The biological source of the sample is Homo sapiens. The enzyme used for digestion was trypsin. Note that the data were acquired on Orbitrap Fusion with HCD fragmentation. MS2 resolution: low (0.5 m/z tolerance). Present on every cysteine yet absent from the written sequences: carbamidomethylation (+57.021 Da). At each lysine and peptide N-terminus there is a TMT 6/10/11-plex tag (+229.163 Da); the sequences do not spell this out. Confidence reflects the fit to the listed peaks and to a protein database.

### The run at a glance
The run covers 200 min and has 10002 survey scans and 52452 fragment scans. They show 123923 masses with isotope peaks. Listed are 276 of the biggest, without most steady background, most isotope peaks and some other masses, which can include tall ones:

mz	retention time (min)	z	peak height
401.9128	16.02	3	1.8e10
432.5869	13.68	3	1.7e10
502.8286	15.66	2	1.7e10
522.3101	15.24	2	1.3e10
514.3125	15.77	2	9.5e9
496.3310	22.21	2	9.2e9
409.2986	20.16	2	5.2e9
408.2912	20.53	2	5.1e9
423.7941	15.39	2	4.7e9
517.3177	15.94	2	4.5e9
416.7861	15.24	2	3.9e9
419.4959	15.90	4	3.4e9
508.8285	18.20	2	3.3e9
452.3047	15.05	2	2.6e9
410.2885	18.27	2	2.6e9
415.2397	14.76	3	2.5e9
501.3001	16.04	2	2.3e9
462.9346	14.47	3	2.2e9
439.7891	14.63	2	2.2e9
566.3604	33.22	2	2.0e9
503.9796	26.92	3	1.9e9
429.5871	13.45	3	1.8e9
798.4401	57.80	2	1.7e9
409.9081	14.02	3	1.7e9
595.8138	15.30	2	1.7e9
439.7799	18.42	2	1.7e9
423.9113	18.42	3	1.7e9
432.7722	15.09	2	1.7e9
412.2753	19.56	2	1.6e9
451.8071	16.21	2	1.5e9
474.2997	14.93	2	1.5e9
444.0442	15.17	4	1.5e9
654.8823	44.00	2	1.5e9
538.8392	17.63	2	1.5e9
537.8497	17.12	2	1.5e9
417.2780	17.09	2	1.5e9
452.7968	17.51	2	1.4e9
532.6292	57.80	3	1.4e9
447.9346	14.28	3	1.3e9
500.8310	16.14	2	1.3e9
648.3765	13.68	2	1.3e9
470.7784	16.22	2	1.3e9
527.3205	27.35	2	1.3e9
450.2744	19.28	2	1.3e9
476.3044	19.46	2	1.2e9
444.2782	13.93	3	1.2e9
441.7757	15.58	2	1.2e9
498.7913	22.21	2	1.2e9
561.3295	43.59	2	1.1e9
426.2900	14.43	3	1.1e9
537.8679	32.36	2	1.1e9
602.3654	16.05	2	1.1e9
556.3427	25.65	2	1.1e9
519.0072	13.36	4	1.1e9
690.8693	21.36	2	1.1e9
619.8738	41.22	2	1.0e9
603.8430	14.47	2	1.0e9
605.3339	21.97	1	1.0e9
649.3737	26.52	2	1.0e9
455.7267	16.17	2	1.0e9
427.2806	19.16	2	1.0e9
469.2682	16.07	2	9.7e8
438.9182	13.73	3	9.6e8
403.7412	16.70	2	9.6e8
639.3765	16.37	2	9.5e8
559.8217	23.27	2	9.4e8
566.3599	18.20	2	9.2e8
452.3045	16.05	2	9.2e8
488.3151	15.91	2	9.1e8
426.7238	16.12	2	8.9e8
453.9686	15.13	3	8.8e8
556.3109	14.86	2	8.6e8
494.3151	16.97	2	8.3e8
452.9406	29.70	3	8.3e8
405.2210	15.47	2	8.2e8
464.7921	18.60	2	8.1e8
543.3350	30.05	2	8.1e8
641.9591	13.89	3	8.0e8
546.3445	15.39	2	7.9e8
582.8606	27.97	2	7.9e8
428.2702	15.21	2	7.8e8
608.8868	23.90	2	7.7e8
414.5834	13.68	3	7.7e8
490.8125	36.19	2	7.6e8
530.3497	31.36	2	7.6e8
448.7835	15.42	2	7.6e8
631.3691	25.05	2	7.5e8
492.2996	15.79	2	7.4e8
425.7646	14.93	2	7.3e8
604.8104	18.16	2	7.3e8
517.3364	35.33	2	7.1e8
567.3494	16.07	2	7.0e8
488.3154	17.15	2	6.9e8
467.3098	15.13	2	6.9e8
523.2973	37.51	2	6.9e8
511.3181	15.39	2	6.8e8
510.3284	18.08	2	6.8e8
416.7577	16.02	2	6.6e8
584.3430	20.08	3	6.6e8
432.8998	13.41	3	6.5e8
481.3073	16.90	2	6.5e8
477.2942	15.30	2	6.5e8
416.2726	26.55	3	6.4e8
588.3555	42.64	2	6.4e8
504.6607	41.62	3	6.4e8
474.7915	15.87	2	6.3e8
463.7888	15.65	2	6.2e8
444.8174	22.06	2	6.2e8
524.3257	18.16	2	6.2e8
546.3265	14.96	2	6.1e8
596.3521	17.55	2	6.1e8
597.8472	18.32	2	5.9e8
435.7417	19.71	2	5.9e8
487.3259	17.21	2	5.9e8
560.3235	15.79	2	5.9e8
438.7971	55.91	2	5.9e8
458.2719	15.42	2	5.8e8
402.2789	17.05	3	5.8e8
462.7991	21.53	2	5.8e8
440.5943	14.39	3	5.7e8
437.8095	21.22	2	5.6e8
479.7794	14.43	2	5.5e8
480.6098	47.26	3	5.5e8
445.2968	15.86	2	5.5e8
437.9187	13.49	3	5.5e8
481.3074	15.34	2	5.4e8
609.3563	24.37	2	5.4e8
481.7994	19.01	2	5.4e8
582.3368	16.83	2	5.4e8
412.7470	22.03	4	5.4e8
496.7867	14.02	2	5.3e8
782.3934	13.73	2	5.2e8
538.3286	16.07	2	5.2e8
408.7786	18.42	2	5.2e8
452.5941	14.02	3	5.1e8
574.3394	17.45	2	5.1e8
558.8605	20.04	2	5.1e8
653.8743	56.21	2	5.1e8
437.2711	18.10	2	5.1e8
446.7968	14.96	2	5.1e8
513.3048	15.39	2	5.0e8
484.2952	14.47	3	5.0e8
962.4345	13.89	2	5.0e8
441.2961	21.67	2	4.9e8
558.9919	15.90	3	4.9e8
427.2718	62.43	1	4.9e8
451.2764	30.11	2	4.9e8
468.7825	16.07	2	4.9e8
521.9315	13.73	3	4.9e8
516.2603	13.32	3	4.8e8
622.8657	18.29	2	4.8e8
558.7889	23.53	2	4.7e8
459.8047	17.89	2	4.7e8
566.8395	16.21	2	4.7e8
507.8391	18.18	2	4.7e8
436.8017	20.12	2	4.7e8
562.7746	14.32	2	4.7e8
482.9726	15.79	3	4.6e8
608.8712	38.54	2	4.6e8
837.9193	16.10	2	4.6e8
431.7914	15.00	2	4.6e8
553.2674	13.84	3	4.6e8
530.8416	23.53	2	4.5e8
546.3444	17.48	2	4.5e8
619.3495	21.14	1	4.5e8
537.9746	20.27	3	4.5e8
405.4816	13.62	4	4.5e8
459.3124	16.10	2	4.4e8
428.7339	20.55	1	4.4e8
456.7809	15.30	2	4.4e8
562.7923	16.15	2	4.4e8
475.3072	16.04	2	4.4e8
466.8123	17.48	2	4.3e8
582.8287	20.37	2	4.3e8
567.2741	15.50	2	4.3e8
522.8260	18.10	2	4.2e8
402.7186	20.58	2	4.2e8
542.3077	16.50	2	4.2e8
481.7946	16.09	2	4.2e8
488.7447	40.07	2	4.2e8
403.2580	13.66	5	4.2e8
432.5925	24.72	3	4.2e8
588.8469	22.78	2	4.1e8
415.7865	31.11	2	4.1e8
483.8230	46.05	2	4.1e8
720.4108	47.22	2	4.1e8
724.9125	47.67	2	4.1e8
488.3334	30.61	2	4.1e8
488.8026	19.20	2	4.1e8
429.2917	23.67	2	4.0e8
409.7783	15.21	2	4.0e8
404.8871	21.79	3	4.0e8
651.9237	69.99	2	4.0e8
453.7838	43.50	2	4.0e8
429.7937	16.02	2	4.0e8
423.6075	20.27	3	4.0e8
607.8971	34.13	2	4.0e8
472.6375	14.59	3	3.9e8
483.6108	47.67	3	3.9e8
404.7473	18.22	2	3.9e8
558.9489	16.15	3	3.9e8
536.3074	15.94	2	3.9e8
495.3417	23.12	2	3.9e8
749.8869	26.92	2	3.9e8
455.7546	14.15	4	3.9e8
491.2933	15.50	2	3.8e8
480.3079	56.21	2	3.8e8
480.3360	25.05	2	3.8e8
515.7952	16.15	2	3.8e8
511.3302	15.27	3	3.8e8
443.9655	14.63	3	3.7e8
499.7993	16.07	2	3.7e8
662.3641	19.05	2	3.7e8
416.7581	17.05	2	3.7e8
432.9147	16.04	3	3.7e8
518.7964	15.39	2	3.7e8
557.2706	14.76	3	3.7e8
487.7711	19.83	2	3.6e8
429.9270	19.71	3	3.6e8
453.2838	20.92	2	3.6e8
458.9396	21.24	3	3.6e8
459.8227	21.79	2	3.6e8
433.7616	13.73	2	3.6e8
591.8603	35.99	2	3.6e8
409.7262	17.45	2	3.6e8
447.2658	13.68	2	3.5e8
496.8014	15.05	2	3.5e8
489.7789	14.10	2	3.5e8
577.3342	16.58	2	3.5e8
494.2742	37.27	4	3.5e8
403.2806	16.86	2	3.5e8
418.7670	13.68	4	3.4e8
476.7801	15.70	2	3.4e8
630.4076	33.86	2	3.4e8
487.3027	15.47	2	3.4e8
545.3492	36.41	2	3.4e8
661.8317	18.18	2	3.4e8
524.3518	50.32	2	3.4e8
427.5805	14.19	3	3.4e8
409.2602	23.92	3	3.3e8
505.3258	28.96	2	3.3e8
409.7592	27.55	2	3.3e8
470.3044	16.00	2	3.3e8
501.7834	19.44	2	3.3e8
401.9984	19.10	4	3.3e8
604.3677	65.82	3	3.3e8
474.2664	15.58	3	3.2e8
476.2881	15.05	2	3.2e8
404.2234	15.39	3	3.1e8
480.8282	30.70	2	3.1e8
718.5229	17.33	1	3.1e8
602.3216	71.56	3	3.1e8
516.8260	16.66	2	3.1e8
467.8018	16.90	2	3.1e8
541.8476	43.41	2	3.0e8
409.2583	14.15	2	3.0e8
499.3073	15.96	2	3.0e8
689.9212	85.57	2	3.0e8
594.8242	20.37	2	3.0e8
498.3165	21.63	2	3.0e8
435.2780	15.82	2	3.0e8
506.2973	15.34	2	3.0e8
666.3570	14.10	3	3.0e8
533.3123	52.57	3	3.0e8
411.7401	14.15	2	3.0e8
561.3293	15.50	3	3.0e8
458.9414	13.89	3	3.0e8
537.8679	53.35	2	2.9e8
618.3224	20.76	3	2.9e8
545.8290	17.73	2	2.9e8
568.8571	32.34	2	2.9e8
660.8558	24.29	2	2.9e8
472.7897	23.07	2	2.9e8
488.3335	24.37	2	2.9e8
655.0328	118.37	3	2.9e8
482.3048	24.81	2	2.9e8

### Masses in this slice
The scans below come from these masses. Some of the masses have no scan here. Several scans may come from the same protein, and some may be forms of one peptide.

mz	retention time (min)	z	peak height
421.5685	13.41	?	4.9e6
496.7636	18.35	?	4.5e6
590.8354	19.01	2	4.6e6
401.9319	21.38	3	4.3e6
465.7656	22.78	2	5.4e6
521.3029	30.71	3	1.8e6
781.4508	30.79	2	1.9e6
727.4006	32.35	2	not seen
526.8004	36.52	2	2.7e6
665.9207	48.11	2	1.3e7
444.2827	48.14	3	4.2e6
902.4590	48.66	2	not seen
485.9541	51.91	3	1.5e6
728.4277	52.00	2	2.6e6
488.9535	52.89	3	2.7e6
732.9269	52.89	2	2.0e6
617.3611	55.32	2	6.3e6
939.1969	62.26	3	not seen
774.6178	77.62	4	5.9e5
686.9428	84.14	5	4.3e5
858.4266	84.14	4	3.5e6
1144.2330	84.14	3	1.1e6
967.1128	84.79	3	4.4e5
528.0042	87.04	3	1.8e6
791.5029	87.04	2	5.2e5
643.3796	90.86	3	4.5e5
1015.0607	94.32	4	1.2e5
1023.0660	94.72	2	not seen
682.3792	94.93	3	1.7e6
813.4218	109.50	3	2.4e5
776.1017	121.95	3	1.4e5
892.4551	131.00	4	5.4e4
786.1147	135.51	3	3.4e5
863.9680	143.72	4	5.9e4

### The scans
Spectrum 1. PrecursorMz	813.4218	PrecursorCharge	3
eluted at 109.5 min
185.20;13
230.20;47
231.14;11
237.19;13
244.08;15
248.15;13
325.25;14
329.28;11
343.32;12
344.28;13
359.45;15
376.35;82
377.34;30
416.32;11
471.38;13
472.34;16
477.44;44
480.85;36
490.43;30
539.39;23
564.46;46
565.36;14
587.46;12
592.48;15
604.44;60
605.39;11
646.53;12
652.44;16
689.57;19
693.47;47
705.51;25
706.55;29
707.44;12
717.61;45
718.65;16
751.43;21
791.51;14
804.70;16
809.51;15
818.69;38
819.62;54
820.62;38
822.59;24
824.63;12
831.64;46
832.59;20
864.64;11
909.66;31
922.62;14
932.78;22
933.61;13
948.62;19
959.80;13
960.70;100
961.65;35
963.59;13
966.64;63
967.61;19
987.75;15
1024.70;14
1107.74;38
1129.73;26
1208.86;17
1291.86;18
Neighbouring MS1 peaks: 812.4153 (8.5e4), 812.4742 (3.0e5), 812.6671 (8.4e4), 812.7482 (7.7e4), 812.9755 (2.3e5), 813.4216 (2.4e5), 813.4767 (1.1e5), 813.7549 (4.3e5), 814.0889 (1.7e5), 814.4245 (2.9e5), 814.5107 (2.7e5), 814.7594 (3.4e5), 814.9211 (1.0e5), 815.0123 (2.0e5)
Sequence: FINLNEFTTYGSEESTK
Reliability: 0.99
Fragment assignments:
376.35,y1
477.44,y2
564.46,y3
693.47,y4
822.59,y5
909.66,y6
966.64,y7
1129.73,y8
804.70,y12++
490.43,b2
604.44,b3
717.61,b4
831.64,b5
960.70,b6
1107.74,b7
1208.86,b8
948.62,y7-H2O
587.46,b3-NH3
1291.86,b9-H2O
646.53,b9-H2O++
864.64,b13-H2O++
689.57,a4
359.45,y1-NH3 or b4++
605.39,b3 isotope
718.65,b4 isotope
832.59,b5 isotope
961.65,b6 isotope
967.61,y7 isotope

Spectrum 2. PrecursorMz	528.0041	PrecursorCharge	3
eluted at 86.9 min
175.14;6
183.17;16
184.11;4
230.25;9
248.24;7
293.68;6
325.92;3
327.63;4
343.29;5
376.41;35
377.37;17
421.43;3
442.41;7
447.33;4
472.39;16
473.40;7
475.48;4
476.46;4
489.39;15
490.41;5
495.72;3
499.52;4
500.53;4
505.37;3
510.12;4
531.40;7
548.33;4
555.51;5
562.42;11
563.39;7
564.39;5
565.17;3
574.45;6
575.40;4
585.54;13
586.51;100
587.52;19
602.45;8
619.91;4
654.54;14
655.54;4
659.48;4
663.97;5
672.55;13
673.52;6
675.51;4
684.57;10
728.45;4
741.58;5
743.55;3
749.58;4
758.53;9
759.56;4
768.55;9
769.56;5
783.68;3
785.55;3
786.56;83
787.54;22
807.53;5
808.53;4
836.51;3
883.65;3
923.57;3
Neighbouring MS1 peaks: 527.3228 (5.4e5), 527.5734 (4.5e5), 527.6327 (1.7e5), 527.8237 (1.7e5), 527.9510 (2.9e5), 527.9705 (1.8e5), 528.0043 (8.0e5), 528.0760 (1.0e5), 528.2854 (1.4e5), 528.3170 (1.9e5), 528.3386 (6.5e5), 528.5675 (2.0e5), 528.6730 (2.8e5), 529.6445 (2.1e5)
Sequence: LEISNPIPIK
Reliability: 0.99
Fragment assignments:
376.41,y1
489.39,y2
586.51,y3
343.29,b1
472.39,b2
585.54,b3
672.55,b4
786.56,b5
883.65,b6
654.54,b4-H2O
768.55,b5-H2O
758.53,a5
473.40,b2 isotope
490.41,y2 isotope
587.52,y3 isotope
655.54,b4-H2O isotope
673.52,b4 isotope
787.54,b5 isotope

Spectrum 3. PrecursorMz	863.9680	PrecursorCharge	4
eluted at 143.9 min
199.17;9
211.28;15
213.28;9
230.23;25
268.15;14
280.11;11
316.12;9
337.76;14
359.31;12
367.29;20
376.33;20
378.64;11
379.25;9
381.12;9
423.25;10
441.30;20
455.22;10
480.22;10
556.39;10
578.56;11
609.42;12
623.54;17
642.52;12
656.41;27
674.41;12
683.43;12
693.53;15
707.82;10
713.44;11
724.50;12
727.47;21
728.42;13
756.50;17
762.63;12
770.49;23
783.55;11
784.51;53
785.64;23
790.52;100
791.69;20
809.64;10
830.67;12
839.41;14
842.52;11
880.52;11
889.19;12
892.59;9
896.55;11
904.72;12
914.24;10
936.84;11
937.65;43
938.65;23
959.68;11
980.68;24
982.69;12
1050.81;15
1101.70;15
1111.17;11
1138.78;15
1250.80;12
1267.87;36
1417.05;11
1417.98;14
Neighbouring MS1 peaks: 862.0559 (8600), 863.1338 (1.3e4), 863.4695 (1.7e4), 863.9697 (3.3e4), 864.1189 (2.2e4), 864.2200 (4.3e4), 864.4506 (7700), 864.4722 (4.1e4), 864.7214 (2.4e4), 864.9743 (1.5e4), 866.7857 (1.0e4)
Sequence: EPEAAGPVGTEPTVETLEPLGVLFPS(+27.99)TTK
Reliability: 0.80
Fragment assignments:
376.33,y1
578.56,y3
693.53,y4
790.52,y5
937.65,y6
1050.81,y7
1417.05,y11
880.52,y14++
359.31,b1
656.41,b4
727.47,b5
784.51,b6
980.68,b8
1138.78,b10
1267.87,b11
889.19,b16-H2O++
756.50,a6
728.42,b5 isotope
785.64,b6 isotope
791.69,y5 isotope
938.65,y6 isotope

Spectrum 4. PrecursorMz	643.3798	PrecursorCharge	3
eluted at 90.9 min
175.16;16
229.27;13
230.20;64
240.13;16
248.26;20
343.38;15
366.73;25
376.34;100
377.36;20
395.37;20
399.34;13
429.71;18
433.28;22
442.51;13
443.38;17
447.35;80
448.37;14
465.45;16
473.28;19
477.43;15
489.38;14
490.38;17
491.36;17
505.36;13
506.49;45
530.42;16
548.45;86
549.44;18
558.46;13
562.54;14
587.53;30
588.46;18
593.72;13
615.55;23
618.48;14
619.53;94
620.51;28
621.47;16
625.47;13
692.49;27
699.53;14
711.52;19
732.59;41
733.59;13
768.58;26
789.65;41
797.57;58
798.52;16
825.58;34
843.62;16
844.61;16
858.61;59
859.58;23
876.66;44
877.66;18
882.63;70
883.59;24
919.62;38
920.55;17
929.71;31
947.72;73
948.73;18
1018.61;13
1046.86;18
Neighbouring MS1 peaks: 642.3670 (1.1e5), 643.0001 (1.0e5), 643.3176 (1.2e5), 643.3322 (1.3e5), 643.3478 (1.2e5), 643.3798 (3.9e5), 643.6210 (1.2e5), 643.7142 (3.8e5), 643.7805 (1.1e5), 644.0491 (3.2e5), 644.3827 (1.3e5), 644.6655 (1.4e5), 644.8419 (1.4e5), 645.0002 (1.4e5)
Sequence: YLILGSAVGGGYTAK
Reliability: 0.99
Fragment assignments:
376.34,y1
447.35,y2
548.45,y3
711.52,y4
768.58,y5
825.58,y6
882.63,y7
506.49,b2
619.53,b3
732.59,b4
789.65,b5
876.66,b6
947.72,b7
1046.86,b8
530.42,y3-H2O
858.61,b6-H2O
929.71,b7-H2O
465.45,b7-H2O++
377.36,y1 isotope
448.37,y2 isotope
549.44,y3 isotope
620.51,b3 isotope
733.59,b4 isotope
859.58,b6-H2O isotope
877.66,b6 isotope
883.59,y7 isotope
948.73,b7 isotope

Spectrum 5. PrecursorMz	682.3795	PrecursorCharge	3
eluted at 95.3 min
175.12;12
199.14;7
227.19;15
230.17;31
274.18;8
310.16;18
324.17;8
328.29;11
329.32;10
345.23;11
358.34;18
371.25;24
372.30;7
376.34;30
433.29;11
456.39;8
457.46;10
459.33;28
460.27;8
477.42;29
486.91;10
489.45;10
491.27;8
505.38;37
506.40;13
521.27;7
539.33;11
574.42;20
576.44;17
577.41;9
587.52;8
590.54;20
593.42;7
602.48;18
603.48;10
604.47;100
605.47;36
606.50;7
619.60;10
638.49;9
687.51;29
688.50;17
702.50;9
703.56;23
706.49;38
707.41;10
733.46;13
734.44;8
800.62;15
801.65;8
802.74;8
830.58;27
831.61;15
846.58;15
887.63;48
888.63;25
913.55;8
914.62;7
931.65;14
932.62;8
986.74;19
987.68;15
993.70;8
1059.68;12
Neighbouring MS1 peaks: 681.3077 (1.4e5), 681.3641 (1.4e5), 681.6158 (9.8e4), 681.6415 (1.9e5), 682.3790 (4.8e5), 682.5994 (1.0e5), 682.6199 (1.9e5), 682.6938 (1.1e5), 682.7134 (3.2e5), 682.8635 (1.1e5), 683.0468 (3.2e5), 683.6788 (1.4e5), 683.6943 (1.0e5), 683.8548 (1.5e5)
Sequence: QFVPETQVSLLDNGLR
Reliability: 0.99
Fragment assignments:
175.12,y1
345.23,y3
459.33,y4
230.17,y4++
574.42,y5
687.51,y6
800.62,y7
887.63,y8
986.74,y9
358.34,b1
505.38,b2
604.47,b3
830.58,b5
931.65,b6
1059.68,b7
328.29,y3-NH3
913.55,b6-H2O
477.42,a2
576.44,a3
460.27,y4 isotope
506.40,b2 isotope
605.47,b3 isotope
801.65,y7 isotope
831.61,b5 isotope
888.63,y8 isotope
932.62,b6 isotope
987.68,y9 isotope

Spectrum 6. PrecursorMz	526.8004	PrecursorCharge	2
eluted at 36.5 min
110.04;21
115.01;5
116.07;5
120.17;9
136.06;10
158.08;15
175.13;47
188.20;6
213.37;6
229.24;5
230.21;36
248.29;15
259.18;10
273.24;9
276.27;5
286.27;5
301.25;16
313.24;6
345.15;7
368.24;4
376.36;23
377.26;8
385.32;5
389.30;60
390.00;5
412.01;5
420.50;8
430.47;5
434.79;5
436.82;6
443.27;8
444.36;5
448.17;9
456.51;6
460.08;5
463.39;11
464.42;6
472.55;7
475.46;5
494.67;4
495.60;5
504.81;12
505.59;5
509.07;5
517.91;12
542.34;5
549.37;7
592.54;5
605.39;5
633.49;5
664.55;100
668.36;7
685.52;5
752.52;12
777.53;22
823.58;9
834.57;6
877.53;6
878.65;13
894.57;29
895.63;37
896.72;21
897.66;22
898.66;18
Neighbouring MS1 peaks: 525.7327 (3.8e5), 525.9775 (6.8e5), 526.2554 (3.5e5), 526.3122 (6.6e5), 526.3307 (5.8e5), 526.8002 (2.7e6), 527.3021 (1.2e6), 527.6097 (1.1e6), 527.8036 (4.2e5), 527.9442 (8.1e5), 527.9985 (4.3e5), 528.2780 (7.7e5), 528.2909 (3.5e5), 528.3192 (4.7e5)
Sequence: AFTDLTR
Reliability: 0.99
Fragment assignments:
175.13,y1
276.27,y2
389.30,y3
605.39,y5
752.52,y6
301.25,b1
448.17,b2
549.37,b3
664.55,b4
777.53,b5
878.65,b6
158.08,y1-NH3
259.18,y2-NH3
430.47,b2-H2O
273.24,a1
517.91,precursor-H2O++
120.17,F immonium

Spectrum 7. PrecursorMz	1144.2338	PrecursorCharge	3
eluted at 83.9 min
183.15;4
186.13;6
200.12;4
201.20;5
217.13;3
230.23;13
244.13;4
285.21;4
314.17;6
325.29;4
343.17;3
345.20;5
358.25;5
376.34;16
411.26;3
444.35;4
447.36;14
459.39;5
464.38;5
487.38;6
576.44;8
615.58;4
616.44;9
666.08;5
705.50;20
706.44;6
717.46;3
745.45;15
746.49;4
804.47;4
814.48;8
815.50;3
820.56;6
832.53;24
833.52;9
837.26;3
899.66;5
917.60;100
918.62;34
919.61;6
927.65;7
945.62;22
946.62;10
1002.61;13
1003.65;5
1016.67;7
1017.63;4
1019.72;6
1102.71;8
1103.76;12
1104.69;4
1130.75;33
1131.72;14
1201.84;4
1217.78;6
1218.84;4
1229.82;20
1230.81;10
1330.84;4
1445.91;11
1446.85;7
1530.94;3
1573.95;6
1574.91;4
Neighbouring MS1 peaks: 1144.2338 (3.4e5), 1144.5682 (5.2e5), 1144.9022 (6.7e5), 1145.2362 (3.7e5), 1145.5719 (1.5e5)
Sequence: QEEESLGQVTDQVEVNAQNSVPDEEAK
Reliability: 0.99
Fragment assignments:
376.34,y1
447.36,y2
576.44,y3
705.50,y4
820.56,y5
917.60,y6
1016.67,y7
1103.76,y8
1217.78,y9
1530.94,y12
358.25,b1
487.38,b2
616.44,b3
745.45,b4
832.53,b5
945.62,b6
1002.61,b7
1130.75,b8
1229.82,b9
1330.84,b10
1445.91,b11
1573.95,b12
837.26,b13++
899.66,y6-H2O
814.48,b5-H2O
927.65,b6-H2O
717.46,a4
804.47,a5
1102.71,a8
706.44,y4 isotope
746.49,b4 isotope
833.52,b5 isotope
918.62,y6 isotope
946.62,b6 isotope
1003.65,b7 isotope
1017.63,y7 isotope
1104.69,y8 isotope
1131.72,b8 isotope
1218.84,y9 isotope
1230.81,b9 isotope
1446.85,b11 isotope
1574.91,b12 isotope

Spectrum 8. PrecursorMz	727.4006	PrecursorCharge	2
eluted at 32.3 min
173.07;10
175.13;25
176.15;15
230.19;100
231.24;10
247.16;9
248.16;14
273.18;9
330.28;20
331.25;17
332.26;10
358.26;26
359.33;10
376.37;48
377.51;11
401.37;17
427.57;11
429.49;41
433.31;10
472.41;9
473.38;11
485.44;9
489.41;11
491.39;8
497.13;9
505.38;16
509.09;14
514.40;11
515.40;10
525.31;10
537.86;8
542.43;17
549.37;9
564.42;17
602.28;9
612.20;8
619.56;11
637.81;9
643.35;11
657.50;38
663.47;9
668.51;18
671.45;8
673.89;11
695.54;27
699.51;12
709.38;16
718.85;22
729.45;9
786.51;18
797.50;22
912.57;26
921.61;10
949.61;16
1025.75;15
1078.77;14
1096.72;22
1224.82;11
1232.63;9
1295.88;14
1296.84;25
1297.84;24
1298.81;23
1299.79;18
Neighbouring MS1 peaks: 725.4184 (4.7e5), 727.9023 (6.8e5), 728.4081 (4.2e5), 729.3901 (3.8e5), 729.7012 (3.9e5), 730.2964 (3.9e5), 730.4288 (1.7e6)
Sequence: QAIN(+0.98)EYEK
Reliability: 0.99
Fragment assignments:
376.37,y1
505.38,y2
668.51,y3
797.50,y4
912.57,y5
1025.75,y6
1096.72,y7
358.26,b1
429.49,b2
542.43,b3
657.50,b4
786.51,b5
949.61,b6
330.28,a1
401.37,a2
514.40,a3
921.61,a6
377.51,y1 isotope

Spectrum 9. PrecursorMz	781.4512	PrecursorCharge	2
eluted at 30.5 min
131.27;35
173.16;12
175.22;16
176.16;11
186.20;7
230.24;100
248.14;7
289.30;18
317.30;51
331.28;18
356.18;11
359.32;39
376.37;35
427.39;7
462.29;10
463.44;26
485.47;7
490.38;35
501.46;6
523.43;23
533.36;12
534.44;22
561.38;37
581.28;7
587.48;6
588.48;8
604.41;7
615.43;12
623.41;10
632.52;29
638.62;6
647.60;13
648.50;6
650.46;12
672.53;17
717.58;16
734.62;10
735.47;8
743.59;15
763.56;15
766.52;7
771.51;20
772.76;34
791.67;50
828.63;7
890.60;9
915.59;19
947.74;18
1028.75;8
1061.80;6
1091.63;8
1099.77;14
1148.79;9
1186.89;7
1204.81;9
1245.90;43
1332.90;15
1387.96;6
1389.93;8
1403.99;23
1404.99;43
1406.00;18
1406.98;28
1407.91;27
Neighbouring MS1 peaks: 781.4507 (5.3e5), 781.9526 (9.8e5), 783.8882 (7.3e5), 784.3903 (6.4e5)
Sequence: SPSNGVGSLASK
Reliability: 0.99
Fragment assignments:
376.37,y1
463.44,y2
534.44,y3
647.60,y4
734.62,y5
791.67,y6
890.60,y7
947.74,y8
1061.80,y9
1148.79,y10
1245.90,y11
623.41,y11++
317.30,b1
501.46,b3
615.43,b4
672.53,b5
771.51,b6
828.63,b7
915.59,b8
1028.75,b9
1099.77,b10
1186.89,b11
359.32,y1-NH3
717.58,y5-NH3
289.30,a1
587.48,a4
772.76,precursor-H2O++
648.50,y4 isotope

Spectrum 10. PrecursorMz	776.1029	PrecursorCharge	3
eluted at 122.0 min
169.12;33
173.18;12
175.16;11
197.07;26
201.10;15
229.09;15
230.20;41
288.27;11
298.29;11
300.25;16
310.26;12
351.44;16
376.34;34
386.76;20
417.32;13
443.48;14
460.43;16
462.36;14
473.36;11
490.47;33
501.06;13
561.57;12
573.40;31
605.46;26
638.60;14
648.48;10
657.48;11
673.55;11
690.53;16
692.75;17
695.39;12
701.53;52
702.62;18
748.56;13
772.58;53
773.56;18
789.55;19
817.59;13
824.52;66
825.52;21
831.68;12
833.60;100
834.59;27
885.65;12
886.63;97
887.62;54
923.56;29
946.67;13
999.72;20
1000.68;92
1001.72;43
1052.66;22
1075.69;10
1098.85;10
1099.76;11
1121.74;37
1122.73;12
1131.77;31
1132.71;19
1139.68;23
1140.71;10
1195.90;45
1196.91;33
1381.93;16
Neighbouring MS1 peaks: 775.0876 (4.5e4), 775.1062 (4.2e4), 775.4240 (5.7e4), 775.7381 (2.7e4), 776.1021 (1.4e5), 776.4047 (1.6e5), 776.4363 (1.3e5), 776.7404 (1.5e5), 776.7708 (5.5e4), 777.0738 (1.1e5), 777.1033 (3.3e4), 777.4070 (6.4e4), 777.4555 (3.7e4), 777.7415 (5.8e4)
Sequence: ETLQALDMPVLPVTATEIR
Reliability: 0.99
Fragment assignments:
175.16,y1
288.27,y2
417.32,y3
690.53,y6
789.55,y7
886.63,y8
999.72,y9
1098.85,y10
1195.90,y11
460.43,b2
573.40,b3
701.53,b4
351.44,b4++
772.58,b5
885.65,b6
1000.68,b7
1131.77,b8
946.67,b16-H2O++
673.55,a4 or y6-NH3
702.62,b4 isotope
773.56,b5 isotope
887.62,y8 isotope
1001.72,b7 isotope
1132.71,b8 isotope
1196.91,y11 isotope

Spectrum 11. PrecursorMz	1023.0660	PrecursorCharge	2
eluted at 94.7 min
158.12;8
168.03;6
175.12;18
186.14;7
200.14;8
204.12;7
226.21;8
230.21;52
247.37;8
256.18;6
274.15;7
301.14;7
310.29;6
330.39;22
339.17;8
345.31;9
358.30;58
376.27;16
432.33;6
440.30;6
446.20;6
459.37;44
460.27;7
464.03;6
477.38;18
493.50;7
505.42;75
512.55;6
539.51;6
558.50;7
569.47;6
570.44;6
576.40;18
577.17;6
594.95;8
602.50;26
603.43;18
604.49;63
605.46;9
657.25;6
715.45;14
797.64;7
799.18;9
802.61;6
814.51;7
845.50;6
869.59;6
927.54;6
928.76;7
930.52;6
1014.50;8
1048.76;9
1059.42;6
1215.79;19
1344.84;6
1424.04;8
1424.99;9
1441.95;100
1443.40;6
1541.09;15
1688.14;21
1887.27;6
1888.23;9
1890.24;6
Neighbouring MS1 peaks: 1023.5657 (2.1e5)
Same neutral mass as scan 5, in a different charge state. Recurring here: that scan's b1, b2, b3, y1, y3 and y4.
Sequence: QFVPETQVSLLDNGLR
Reliability: 0.99
Fragment assignments:
175.12,y1
345.31,y3
459.37,y4
1215.79,y11
1344.84,y12
1441.95,y13
1541.09,y14
1688.14,y15
358.30,b1
505.42,b2
604.49,b3
158.12,y1-NH3
869.59,y8-H2O
330.39,a1
477.38,a2
576.40,a3
802.61,a5
460.27,y4 isotope
605.46,b3 isotope

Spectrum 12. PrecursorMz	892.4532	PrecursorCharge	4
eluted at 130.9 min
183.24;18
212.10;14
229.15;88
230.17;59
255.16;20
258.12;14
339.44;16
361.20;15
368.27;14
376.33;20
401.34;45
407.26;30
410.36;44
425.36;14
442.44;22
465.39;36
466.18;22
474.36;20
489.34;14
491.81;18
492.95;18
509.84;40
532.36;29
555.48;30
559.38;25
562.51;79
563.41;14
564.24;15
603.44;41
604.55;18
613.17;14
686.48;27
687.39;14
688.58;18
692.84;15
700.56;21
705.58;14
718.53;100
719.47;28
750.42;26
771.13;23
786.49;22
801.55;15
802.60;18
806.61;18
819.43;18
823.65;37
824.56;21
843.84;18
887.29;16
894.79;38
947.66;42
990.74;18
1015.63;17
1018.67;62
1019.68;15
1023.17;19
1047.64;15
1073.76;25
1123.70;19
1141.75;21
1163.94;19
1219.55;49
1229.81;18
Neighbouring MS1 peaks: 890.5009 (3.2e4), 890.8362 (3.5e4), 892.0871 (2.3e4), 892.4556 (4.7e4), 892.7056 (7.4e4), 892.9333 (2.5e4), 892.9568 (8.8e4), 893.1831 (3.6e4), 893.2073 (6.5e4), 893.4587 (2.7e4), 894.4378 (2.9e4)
Sequence: SGSAADTQAVADAVTYQLGFHSIELNEPPLVH
Reliability: 0.90
Fragment assignments:
255.16,y2
368.27,y3
465.39,y4
562.51,y5
532.36,b4
603.44,b5
718.53,b6
819.43,b7
410.36,b7++
947.66,b8
1229.81,y11-H2O
700.56,b6-H2O
801.55,b7-H2O
1018.67,b9 or b19++
1047.64,y9 or y18++
563.41,y5 isotope
604.55,b5 isotope
719.47,b6 isotope

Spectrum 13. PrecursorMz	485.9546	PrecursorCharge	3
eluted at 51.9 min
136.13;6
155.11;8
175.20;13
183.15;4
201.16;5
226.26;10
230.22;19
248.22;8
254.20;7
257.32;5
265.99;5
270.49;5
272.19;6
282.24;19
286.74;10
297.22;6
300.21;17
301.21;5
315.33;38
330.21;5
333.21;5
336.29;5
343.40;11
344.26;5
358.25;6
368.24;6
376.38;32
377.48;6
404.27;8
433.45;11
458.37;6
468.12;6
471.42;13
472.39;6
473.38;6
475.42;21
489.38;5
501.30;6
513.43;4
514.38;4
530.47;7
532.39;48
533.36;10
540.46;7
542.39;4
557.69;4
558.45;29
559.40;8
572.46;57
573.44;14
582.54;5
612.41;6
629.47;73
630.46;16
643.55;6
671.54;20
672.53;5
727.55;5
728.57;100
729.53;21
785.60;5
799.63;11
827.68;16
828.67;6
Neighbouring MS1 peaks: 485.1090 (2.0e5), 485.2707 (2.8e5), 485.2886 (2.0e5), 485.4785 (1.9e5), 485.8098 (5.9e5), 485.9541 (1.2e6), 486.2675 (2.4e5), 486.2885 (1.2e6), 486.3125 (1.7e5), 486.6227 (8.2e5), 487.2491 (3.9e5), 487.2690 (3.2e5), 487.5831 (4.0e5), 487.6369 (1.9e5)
Sequence: LQSLGVPGAAASR
Reliability: 0.99
Fragment assignments:
175.20,y1
333.21,y3
404.27,y4
475.42,y5
532.39,y6
629.47,y7
785.60,y9
343.40,b1
471.42,b2
558.45,b3
671.54,b4
827.68,b6
458.37,y5-NH3
514.38,y6-H2O
540.46,b3-H2O
530.47,a3
643.55,a4
315.33,a1 or y7++
728.57,b5 or y8
533.36,y6 isotope
559.40,b3 isotope
630.46,y7 isotope
672.53,b4 isotope
828.67,b6 isotope

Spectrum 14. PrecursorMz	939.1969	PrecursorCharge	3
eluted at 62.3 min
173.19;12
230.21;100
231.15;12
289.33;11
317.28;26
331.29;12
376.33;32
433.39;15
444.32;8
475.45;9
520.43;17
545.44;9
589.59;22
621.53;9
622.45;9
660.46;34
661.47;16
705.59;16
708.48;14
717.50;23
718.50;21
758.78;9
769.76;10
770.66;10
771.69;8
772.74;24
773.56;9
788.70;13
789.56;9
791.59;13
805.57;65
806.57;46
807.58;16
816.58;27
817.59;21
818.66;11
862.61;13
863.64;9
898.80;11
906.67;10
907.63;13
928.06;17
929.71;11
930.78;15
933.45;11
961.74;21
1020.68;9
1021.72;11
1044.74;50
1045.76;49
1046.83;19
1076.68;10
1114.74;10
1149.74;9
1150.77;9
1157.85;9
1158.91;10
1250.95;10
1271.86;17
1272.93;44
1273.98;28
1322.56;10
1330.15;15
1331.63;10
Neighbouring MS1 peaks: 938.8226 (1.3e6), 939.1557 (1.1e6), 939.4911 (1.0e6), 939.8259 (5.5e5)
Sequence: SPSNGVGSLASKPVDVASDNVK
Reliability: 0.99
Fragment assignments:
376.33,y1
475.45,y2
589.59,y3
791.59,y5
862.61,y6
961.74,y7
1076.68,y8
1272.93,y10
317.28,b1
928.06,b15++
289.33,a1
772.74,b12++ or y19+++
933.45,precursor-H2O+++
863.64,y6 isotope
1273.98,y10 isotope

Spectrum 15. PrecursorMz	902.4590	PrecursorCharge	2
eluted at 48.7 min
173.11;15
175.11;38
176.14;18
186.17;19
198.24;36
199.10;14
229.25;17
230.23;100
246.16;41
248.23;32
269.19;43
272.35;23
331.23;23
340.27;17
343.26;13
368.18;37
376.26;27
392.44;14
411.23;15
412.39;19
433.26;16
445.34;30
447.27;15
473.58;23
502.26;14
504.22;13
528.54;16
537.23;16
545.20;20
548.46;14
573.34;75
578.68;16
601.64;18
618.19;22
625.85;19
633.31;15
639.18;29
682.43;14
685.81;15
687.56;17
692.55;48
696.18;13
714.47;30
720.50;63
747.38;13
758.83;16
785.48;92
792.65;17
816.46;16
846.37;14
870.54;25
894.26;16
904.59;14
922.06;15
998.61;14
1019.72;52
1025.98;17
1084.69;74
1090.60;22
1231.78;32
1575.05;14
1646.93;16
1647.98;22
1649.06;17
Sequence: TNQFPSDAPLEEAR
Reliability: 0.99
Fragment assignments:
175.11,y1
246.16,y2
504.22,y4
714.47,y6
785.48,y7
1084.69,y10
1231.78,y11
331.23,b1
445.34,b2
573.34,b3
720.50,b4
904.59,b6
1019.72,b7
1090.60,b8
229.25,y2-NH3
692.55,a4

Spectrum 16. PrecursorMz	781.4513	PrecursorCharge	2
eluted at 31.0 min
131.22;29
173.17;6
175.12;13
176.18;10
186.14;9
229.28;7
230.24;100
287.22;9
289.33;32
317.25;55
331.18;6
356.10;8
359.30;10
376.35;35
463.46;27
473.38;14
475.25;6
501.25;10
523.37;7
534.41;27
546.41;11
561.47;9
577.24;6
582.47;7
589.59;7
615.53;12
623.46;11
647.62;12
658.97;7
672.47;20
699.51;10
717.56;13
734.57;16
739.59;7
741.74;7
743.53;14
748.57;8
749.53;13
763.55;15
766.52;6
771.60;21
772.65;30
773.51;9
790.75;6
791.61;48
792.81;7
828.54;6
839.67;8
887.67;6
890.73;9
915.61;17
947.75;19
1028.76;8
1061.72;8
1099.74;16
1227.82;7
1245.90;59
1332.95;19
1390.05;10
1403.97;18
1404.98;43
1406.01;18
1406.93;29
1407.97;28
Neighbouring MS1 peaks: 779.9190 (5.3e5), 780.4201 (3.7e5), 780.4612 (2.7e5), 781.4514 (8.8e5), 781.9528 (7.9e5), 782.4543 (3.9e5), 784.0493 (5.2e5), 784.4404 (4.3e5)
The same precursor as scan 9. Shared peaks include scan 9's y4, y5, y6, y7, y8, y9, y11 and y11++.
Sequence: SPSNGVGSLASK
Reliability: 0.99
Fragment assignments:
376.35,y1
463.46,y2
534.41,y3
647.62,y4
734.57,y5
791.61,y6
890.73,y7
947.75,y8
1061.72,y9
1245.90,y11
623.46,y11++
317.25,b1
615.53,b4
672.47,b5
771.60,b6
828.54,b7
915.61,b8
1028.76,b9
1099.74,b10
717.56,y5-NH3
1227.82,y11-H2O
289.33,a1
473.38,a3
743.53,a6
887.67,a8
772.65,precursor-H2O++
792.81,y6 isotope

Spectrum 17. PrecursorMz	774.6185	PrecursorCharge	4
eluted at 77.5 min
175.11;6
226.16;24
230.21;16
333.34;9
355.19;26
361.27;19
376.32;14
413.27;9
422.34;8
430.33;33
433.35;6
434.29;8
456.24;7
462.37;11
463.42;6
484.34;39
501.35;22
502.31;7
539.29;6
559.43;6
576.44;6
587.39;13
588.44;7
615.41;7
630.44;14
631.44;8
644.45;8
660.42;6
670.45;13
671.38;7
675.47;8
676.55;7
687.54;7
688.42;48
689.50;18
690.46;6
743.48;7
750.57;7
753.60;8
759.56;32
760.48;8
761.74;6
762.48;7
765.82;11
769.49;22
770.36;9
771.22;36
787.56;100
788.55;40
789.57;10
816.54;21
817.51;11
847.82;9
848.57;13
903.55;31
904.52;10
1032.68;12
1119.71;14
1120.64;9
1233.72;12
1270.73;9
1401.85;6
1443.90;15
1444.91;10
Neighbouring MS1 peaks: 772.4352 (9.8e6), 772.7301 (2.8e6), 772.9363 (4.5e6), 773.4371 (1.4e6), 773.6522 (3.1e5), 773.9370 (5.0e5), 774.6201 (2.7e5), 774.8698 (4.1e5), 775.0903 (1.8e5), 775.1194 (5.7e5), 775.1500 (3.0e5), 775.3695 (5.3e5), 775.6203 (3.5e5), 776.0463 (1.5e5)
Sequence: MPETVPQEEMPGPPLNSESGEEAPTGR
Reliability: 0.99
Fragment assignments:
175.11,y1
333.34,y3
430.33,y4
501.35,y5
630.44,y6
759.56,y7
816.54,y8
903.55,y9
1119.71,y11
1443.90,y14
771.22,y15++
847.82,y17++
361.27,b1
587.39,b3
688.42,b4
787.56,b5
1270.73,b9
1401.85,b10
413.27,y4-NH3
484.34,y5-NH3
670.45,b4-H2O
769.49,b5-H2O
559.43,a3
660.42,a4
1032.68,y10 or b17++
1233.72,y12 or b21++
502.31,y5 isotope
671.38,b4-H2O isotope
689.50,b4 isotope
760.48,y7 isotope
770.36,b5-H2O isotope
788.55,b5 isotope
817.51,y8 isotope
904.52,y9 isotope
1120.64,y11 isotope
1444.91,y14 isotope

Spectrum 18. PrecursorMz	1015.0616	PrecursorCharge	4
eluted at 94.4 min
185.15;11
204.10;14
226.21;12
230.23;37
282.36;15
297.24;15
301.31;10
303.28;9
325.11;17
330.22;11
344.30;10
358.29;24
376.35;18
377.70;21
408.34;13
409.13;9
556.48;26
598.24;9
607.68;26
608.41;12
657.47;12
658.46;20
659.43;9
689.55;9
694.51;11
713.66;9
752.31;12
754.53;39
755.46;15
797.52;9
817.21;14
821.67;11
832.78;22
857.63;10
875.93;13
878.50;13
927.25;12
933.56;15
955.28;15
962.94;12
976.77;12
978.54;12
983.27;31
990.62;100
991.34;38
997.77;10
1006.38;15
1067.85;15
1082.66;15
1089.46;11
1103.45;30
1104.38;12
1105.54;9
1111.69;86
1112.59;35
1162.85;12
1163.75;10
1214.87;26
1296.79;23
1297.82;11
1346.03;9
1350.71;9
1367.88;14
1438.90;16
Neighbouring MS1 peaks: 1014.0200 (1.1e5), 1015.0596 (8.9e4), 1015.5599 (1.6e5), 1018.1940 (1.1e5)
Sequence: LTVDGAAKPPLAASTGAPGAVTTLAAGQPPYPPQEQR
Reliability: 0.90
Fragment assignments:
303.28,y2
657.47,y5
754.53,y6
1111.69,y9
556.48,y9++
1296.79,y11
1367.88,y12
1438.90,y13
962.94,y18++
991.34,y19++
658.46,b4
857.63,b7
1214.87,b8
832.78,b13++
955.28,b16++
1103.45,b20++
1346.03,b25++
1350.71,y12-NH3
1067.85,b19++ or y30+++
659.43,b4 isotope
755.46,y6 isotope
1112.59,y9 isotope
1297.82,y11 isotope

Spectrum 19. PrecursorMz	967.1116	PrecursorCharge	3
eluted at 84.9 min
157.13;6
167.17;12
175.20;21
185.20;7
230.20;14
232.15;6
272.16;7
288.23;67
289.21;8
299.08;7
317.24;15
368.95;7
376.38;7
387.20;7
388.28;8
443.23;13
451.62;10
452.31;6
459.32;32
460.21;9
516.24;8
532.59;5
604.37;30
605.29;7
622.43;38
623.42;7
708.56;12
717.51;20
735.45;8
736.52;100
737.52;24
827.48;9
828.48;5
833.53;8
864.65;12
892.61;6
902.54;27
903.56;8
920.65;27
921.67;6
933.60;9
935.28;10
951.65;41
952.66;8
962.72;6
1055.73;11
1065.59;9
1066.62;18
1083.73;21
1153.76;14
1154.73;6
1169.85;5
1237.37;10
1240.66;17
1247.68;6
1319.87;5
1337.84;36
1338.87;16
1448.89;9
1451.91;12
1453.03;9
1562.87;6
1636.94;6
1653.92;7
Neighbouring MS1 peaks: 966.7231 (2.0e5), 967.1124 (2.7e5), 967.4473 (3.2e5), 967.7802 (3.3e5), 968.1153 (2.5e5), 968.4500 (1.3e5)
Sequence: SAAYNPSYYSDNPSSDSFLGSGDLR
Reliability: 0.99
Fragment assignments:
175.20,y1
288.23,y2
604.37,y6
717.51,y7
864.65,y8
951.65,y9
1066.62,y10
1153.76,y11
1240.66,y12
1337.84,y13
1451.91,y14
1653.92,y16
827.48,y16++
317.24,b1
388.28,b2
459.32,b3
622.43,b4
736.52,b5
368.95,b5++
833.53,b6
920.65,b7
1083.73,b8
1448.89,b11
1562.87,b12
157.13,y1-H2O
443.23,y4-NH3
933.60,y9-H2O
1319.87,y13-H2O
1247.68,y23-H2O++
902.54,b7-H2O
1065.59,b8-H2O
708.56,a5
892.61,a7
1055.73,a8
605.29,y6 isotope
623.42,b4 isotope
737.52,b5 isotope
921.67,b7 isotope
952.66,y9 isotope
1154.73,y11 isotope
1338.87,y13 isotope
1453.03,y14 isotope

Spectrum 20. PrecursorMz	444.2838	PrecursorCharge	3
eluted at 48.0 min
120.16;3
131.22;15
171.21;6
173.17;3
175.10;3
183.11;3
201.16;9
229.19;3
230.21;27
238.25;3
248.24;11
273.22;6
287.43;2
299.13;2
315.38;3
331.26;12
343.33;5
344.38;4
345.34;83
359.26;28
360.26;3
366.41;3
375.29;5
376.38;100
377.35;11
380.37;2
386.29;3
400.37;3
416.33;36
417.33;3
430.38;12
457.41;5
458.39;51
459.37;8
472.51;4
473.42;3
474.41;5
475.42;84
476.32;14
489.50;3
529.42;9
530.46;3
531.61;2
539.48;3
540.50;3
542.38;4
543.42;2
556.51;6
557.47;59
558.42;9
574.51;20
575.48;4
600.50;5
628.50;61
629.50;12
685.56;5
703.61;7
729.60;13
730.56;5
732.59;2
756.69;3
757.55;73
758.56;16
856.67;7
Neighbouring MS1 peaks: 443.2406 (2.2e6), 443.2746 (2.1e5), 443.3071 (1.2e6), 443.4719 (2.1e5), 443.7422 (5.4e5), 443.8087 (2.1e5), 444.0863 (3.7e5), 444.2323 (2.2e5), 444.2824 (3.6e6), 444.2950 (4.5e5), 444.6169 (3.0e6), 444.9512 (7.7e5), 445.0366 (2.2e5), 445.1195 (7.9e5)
Sequence: EVVAEVVK
Reliability: 0.99
Fragment assignments:
376.38,y1
475.42,y2
238.25,y2++
574.51,y3
703.61,y4
359.26,b1
458.39,b2
557.47,b3
628.50,b4
757.55,b5
457.41,y2-H2O
556.51,y3-H2O
685.56,y4-H2O
539.48,b3-H2O
331.26,a1
430.38,a2
529.42,a3
360.26,b1 isotope
377.35,y1 isotope
459.37,b2 isotope
476.32,y2 isotope
558.42,b3 isotope
575.48,y3 isotope
629.50,b4 isotope
758.56,b5 isotope

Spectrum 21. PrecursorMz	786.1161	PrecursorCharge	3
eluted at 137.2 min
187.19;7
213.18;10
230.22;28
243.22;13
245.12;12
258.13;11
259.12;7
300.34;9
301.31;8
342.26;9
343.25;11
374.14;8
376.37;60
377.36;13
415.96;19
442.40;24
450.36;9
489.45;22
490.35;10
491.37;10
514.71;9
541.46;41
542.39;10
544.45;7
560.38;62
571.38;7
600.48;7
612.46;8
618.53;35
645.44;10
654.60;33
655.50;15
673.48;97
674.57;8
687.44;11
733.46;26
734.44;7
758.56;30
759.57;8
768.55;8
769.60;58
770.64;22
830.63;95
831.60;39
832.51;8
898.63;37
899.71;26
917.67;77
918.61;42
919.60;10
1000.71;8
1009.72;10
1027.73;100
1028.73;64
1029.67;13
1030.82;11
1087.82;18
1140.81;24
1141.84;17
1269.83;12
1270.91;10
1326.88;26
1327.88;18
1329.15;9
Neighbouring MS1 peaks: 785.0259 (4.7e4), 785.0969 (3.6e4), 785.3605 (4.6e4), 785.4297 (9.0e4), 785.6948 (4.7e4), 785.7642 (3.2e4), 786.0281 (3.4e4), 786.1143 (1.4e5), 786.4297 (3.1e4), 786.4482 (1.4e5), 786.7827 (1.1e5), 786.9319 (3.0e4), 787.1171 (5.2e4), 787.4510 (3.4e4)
Sequence: LVVLDEELEGISPDELK
Reliability: 0.99
Fragment assignments:
376.37,y1
489.45,y2
618.53,y3
733.46,y4
830.63,y5
415.96,y5++
917.67,y6
1087.82,y8
544.45,y8++
343.25,b1
442.40,b2
541.46,b3
654.60,b4
769.60,b5
898.63,b6
1027.73,b7
1140.81,b8
1269.83,b9
1326.88,b10
1009.72,b7-H2O
377.36,y1 isotope
490.35,y2 isotope
542.39,b3 isotope
655.50,b4 isotope
734.44,y4 isotope
770.64,b5 isotope
831.60,y5 isotope
899.71,b6 isotope
918.61,y6 isotope
1028.73,b7 isotope
1141.84,b8 isotope
1270.91,b9 isotope
1327.88,b10 isotope

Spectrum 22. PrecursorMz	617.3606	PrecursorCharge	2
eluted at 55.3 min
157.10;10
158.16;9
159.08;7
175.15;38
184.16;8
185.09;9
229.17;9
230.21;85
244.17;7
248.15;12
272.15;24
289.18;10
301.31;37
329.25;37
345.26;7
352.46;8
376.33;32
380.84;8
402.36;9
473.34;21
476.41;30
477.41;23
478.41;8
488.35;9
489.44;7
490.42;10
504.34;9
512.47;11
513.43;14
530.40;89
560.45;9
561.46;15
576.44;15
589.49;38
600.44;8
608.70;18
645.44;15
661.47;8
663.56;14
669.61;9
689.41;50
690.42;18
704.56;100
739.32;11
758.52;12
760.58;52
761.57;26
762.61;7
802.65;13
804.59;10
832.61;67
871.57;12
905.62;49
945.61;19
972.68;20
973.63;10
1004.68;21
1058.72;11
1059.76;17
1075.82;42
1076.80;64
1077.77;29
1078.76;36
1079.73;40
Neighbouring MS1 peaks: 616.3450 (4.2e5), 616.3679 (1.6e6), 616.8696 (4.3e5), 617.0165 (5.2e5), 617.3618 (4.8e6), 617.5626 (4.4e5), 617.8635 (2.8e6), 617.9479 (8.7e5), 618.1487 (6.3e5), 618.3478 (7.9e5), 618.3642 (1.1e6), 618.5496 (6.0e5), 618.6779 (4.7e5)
Sequence: VFIDQINR
Reliability: 0.99
Fragment assignments:
175.15,y1
289.18,y2
402.36,y3
530.40,y4
645.44,y5
758.52,y6
905.62,y7
329.25,b1
476.41,b2
589.49,b3
704.56,b4
832.61,b5
945.61,b6
1059.76,b7
157.10,y1-H2O
301.31,a1
561.46,a3
804.59,a5
608.70,precursor-H2O++

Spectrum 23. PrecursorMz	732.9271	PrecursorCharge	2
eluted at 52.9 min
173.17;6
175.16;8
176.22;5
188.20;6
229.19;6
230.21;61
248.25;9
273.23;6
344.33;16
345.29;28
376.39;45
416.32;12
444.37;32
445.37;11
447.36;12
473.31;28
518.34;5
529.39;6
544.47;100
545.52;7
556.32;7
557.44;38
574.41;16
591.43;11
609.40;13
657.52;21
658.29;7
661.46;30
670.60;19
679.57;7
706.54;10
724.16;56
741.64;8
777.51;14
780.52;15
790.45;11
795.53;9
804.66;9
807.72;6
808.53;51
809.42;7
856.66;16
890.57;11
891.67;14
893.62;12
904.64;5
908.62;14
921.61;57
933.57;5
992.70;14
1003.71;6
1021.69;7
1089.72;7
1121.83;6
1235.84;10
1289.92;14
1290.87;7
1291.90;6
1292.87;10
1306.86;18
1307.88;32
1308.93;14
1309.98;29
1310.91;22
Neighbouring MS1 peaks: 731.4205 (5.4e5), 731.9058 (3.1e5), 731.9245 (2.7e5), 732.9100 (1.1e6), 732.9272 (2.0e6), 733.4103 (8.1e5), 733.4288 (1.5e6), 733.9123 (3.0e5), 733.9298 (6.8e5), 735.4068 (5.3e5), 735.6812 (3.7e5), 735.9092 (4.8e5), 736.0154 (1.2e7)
Sequence: NETSFLPAK
Reliability: 0.99
Fragment assignments:
376.39,y1
447.36,y2
544.47,y3
657.52,y4
804.66,y5
891.67,y6
992.70,y7
1121.83,y8
344.33,b1
473.31,b2
574.41,b3
661.46,b4
808.53,b5
921.61,b6
1089.72,b8
556.32,b3-H2O
557.44,b3-NH3
790.45,b5-H2O
904.64,b6-NH3
780.52,a5
893.62,a6
724.16,precursor-H2O++
545.52,y3 isotope
809.42,b5 isotope

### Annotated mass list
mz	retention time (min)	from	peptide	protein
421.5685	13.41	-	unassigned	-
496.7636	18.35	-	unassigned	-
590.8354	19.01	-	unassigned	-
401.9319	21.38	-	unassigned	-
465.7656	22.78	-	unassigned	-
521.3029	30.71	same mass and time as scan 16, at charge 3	SPSNGVGSLASK	TMEM38B
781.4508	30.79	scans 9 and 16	SPSNGVGSLASK	TMEM38B
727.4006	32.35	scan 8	QAIN(+0.98)EYEK	MAP9
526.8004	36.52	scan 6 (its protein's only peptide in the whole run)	AFTDLTR	RAB39B (rests on one peptide)
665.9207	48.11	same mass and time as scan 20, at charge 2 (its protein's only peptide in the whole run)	EVVAEVVK	DKC1 (rests on one peptide)
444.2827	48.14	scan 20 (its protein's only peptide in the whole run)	EVVAEVVK	DKC1 (rests on one peptide)
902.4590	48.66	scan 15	TNQFPSDAPLEEAR	UBXN4
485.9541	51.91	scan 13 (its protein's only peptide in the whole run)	LQSLGVPGAAASR	MDP1 (rests on one peptide)
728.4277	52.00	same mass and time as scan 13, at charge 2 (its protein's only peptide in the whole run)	LQSLGVPGAAASR	MDP1 (rests on one peptide)
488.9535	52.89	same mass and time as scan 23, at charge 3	NETSFLPAK	DDX31
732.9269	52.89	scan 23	NETSFLPAK	DDX31
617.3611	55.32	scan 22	VFIDQINR	POGLUT1
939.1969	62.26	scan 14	SPSNGVGSLASKPVDVASDNVK	TMEM38B
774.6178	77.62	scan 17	MPETVPQEEMPGPPLNSESGEEAPTGR	POLR1G
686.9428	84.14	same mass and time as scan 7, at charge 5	QEEESLGQVTDQVEVNAQNSVPDEEAK	CALD1
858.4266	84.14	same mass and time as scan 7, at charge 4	QEEESLGQVTDQVEVNAQNSVPDEEAK	CALD1
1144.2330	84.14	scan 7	QEEESLGQVTDQVEVNAQNSVPDEEAK	CALD1
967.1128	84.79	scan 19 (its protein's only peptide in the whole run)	SAAYNPSYYSDNPSSDSFLGSGDLR	SENP1 (rests on one peptide)
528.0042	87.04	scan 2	LEISNPIPIK	MYO18A
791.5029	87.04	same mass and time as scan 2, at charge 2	LEISNPIPIK	MYO18A
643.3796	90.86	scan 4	YLILGSAVGGGYTAK	OPA1
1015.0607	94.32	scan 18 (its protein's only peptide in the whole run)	LTVDGAAKPPLAASTGAPGAVTTLAAGQPPYPPQEQR	LIMD1 (rests on one peptide)
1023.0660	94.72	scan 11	QFVPETQVSLLDNGLR	UQCRC1
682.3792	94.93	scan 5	QFVPETQVSLLDNGLR	UQCRC1
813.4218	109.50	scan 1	FINLNEFTTYGSEESTK	MED24
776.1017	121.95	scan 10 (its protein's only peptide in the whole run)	ETLQALDMPVLPVTATEIR	TWNK (rests on one peptide)
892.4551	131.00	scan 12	SGSAADTQAVADAVTYQLGFHSIELNEPPLVH	PSMB6
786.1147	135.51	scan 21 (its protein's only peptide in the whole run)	LVVLDEELEGISPDELK	GMFB (rests on one peptide)
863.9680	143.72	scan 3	EPEAAGPVGTEPTVETLEPLGVLFPS(+27.99)TTK (uncertain)	POLR1G, if the peptide is right

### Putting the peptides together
- Scans 9, 14 and 16: 2 peptides of Trimeric intracellular cation channel type B (TMEM38B, Q9NVV0). These scans cover residues 262-283 of its 291 residues.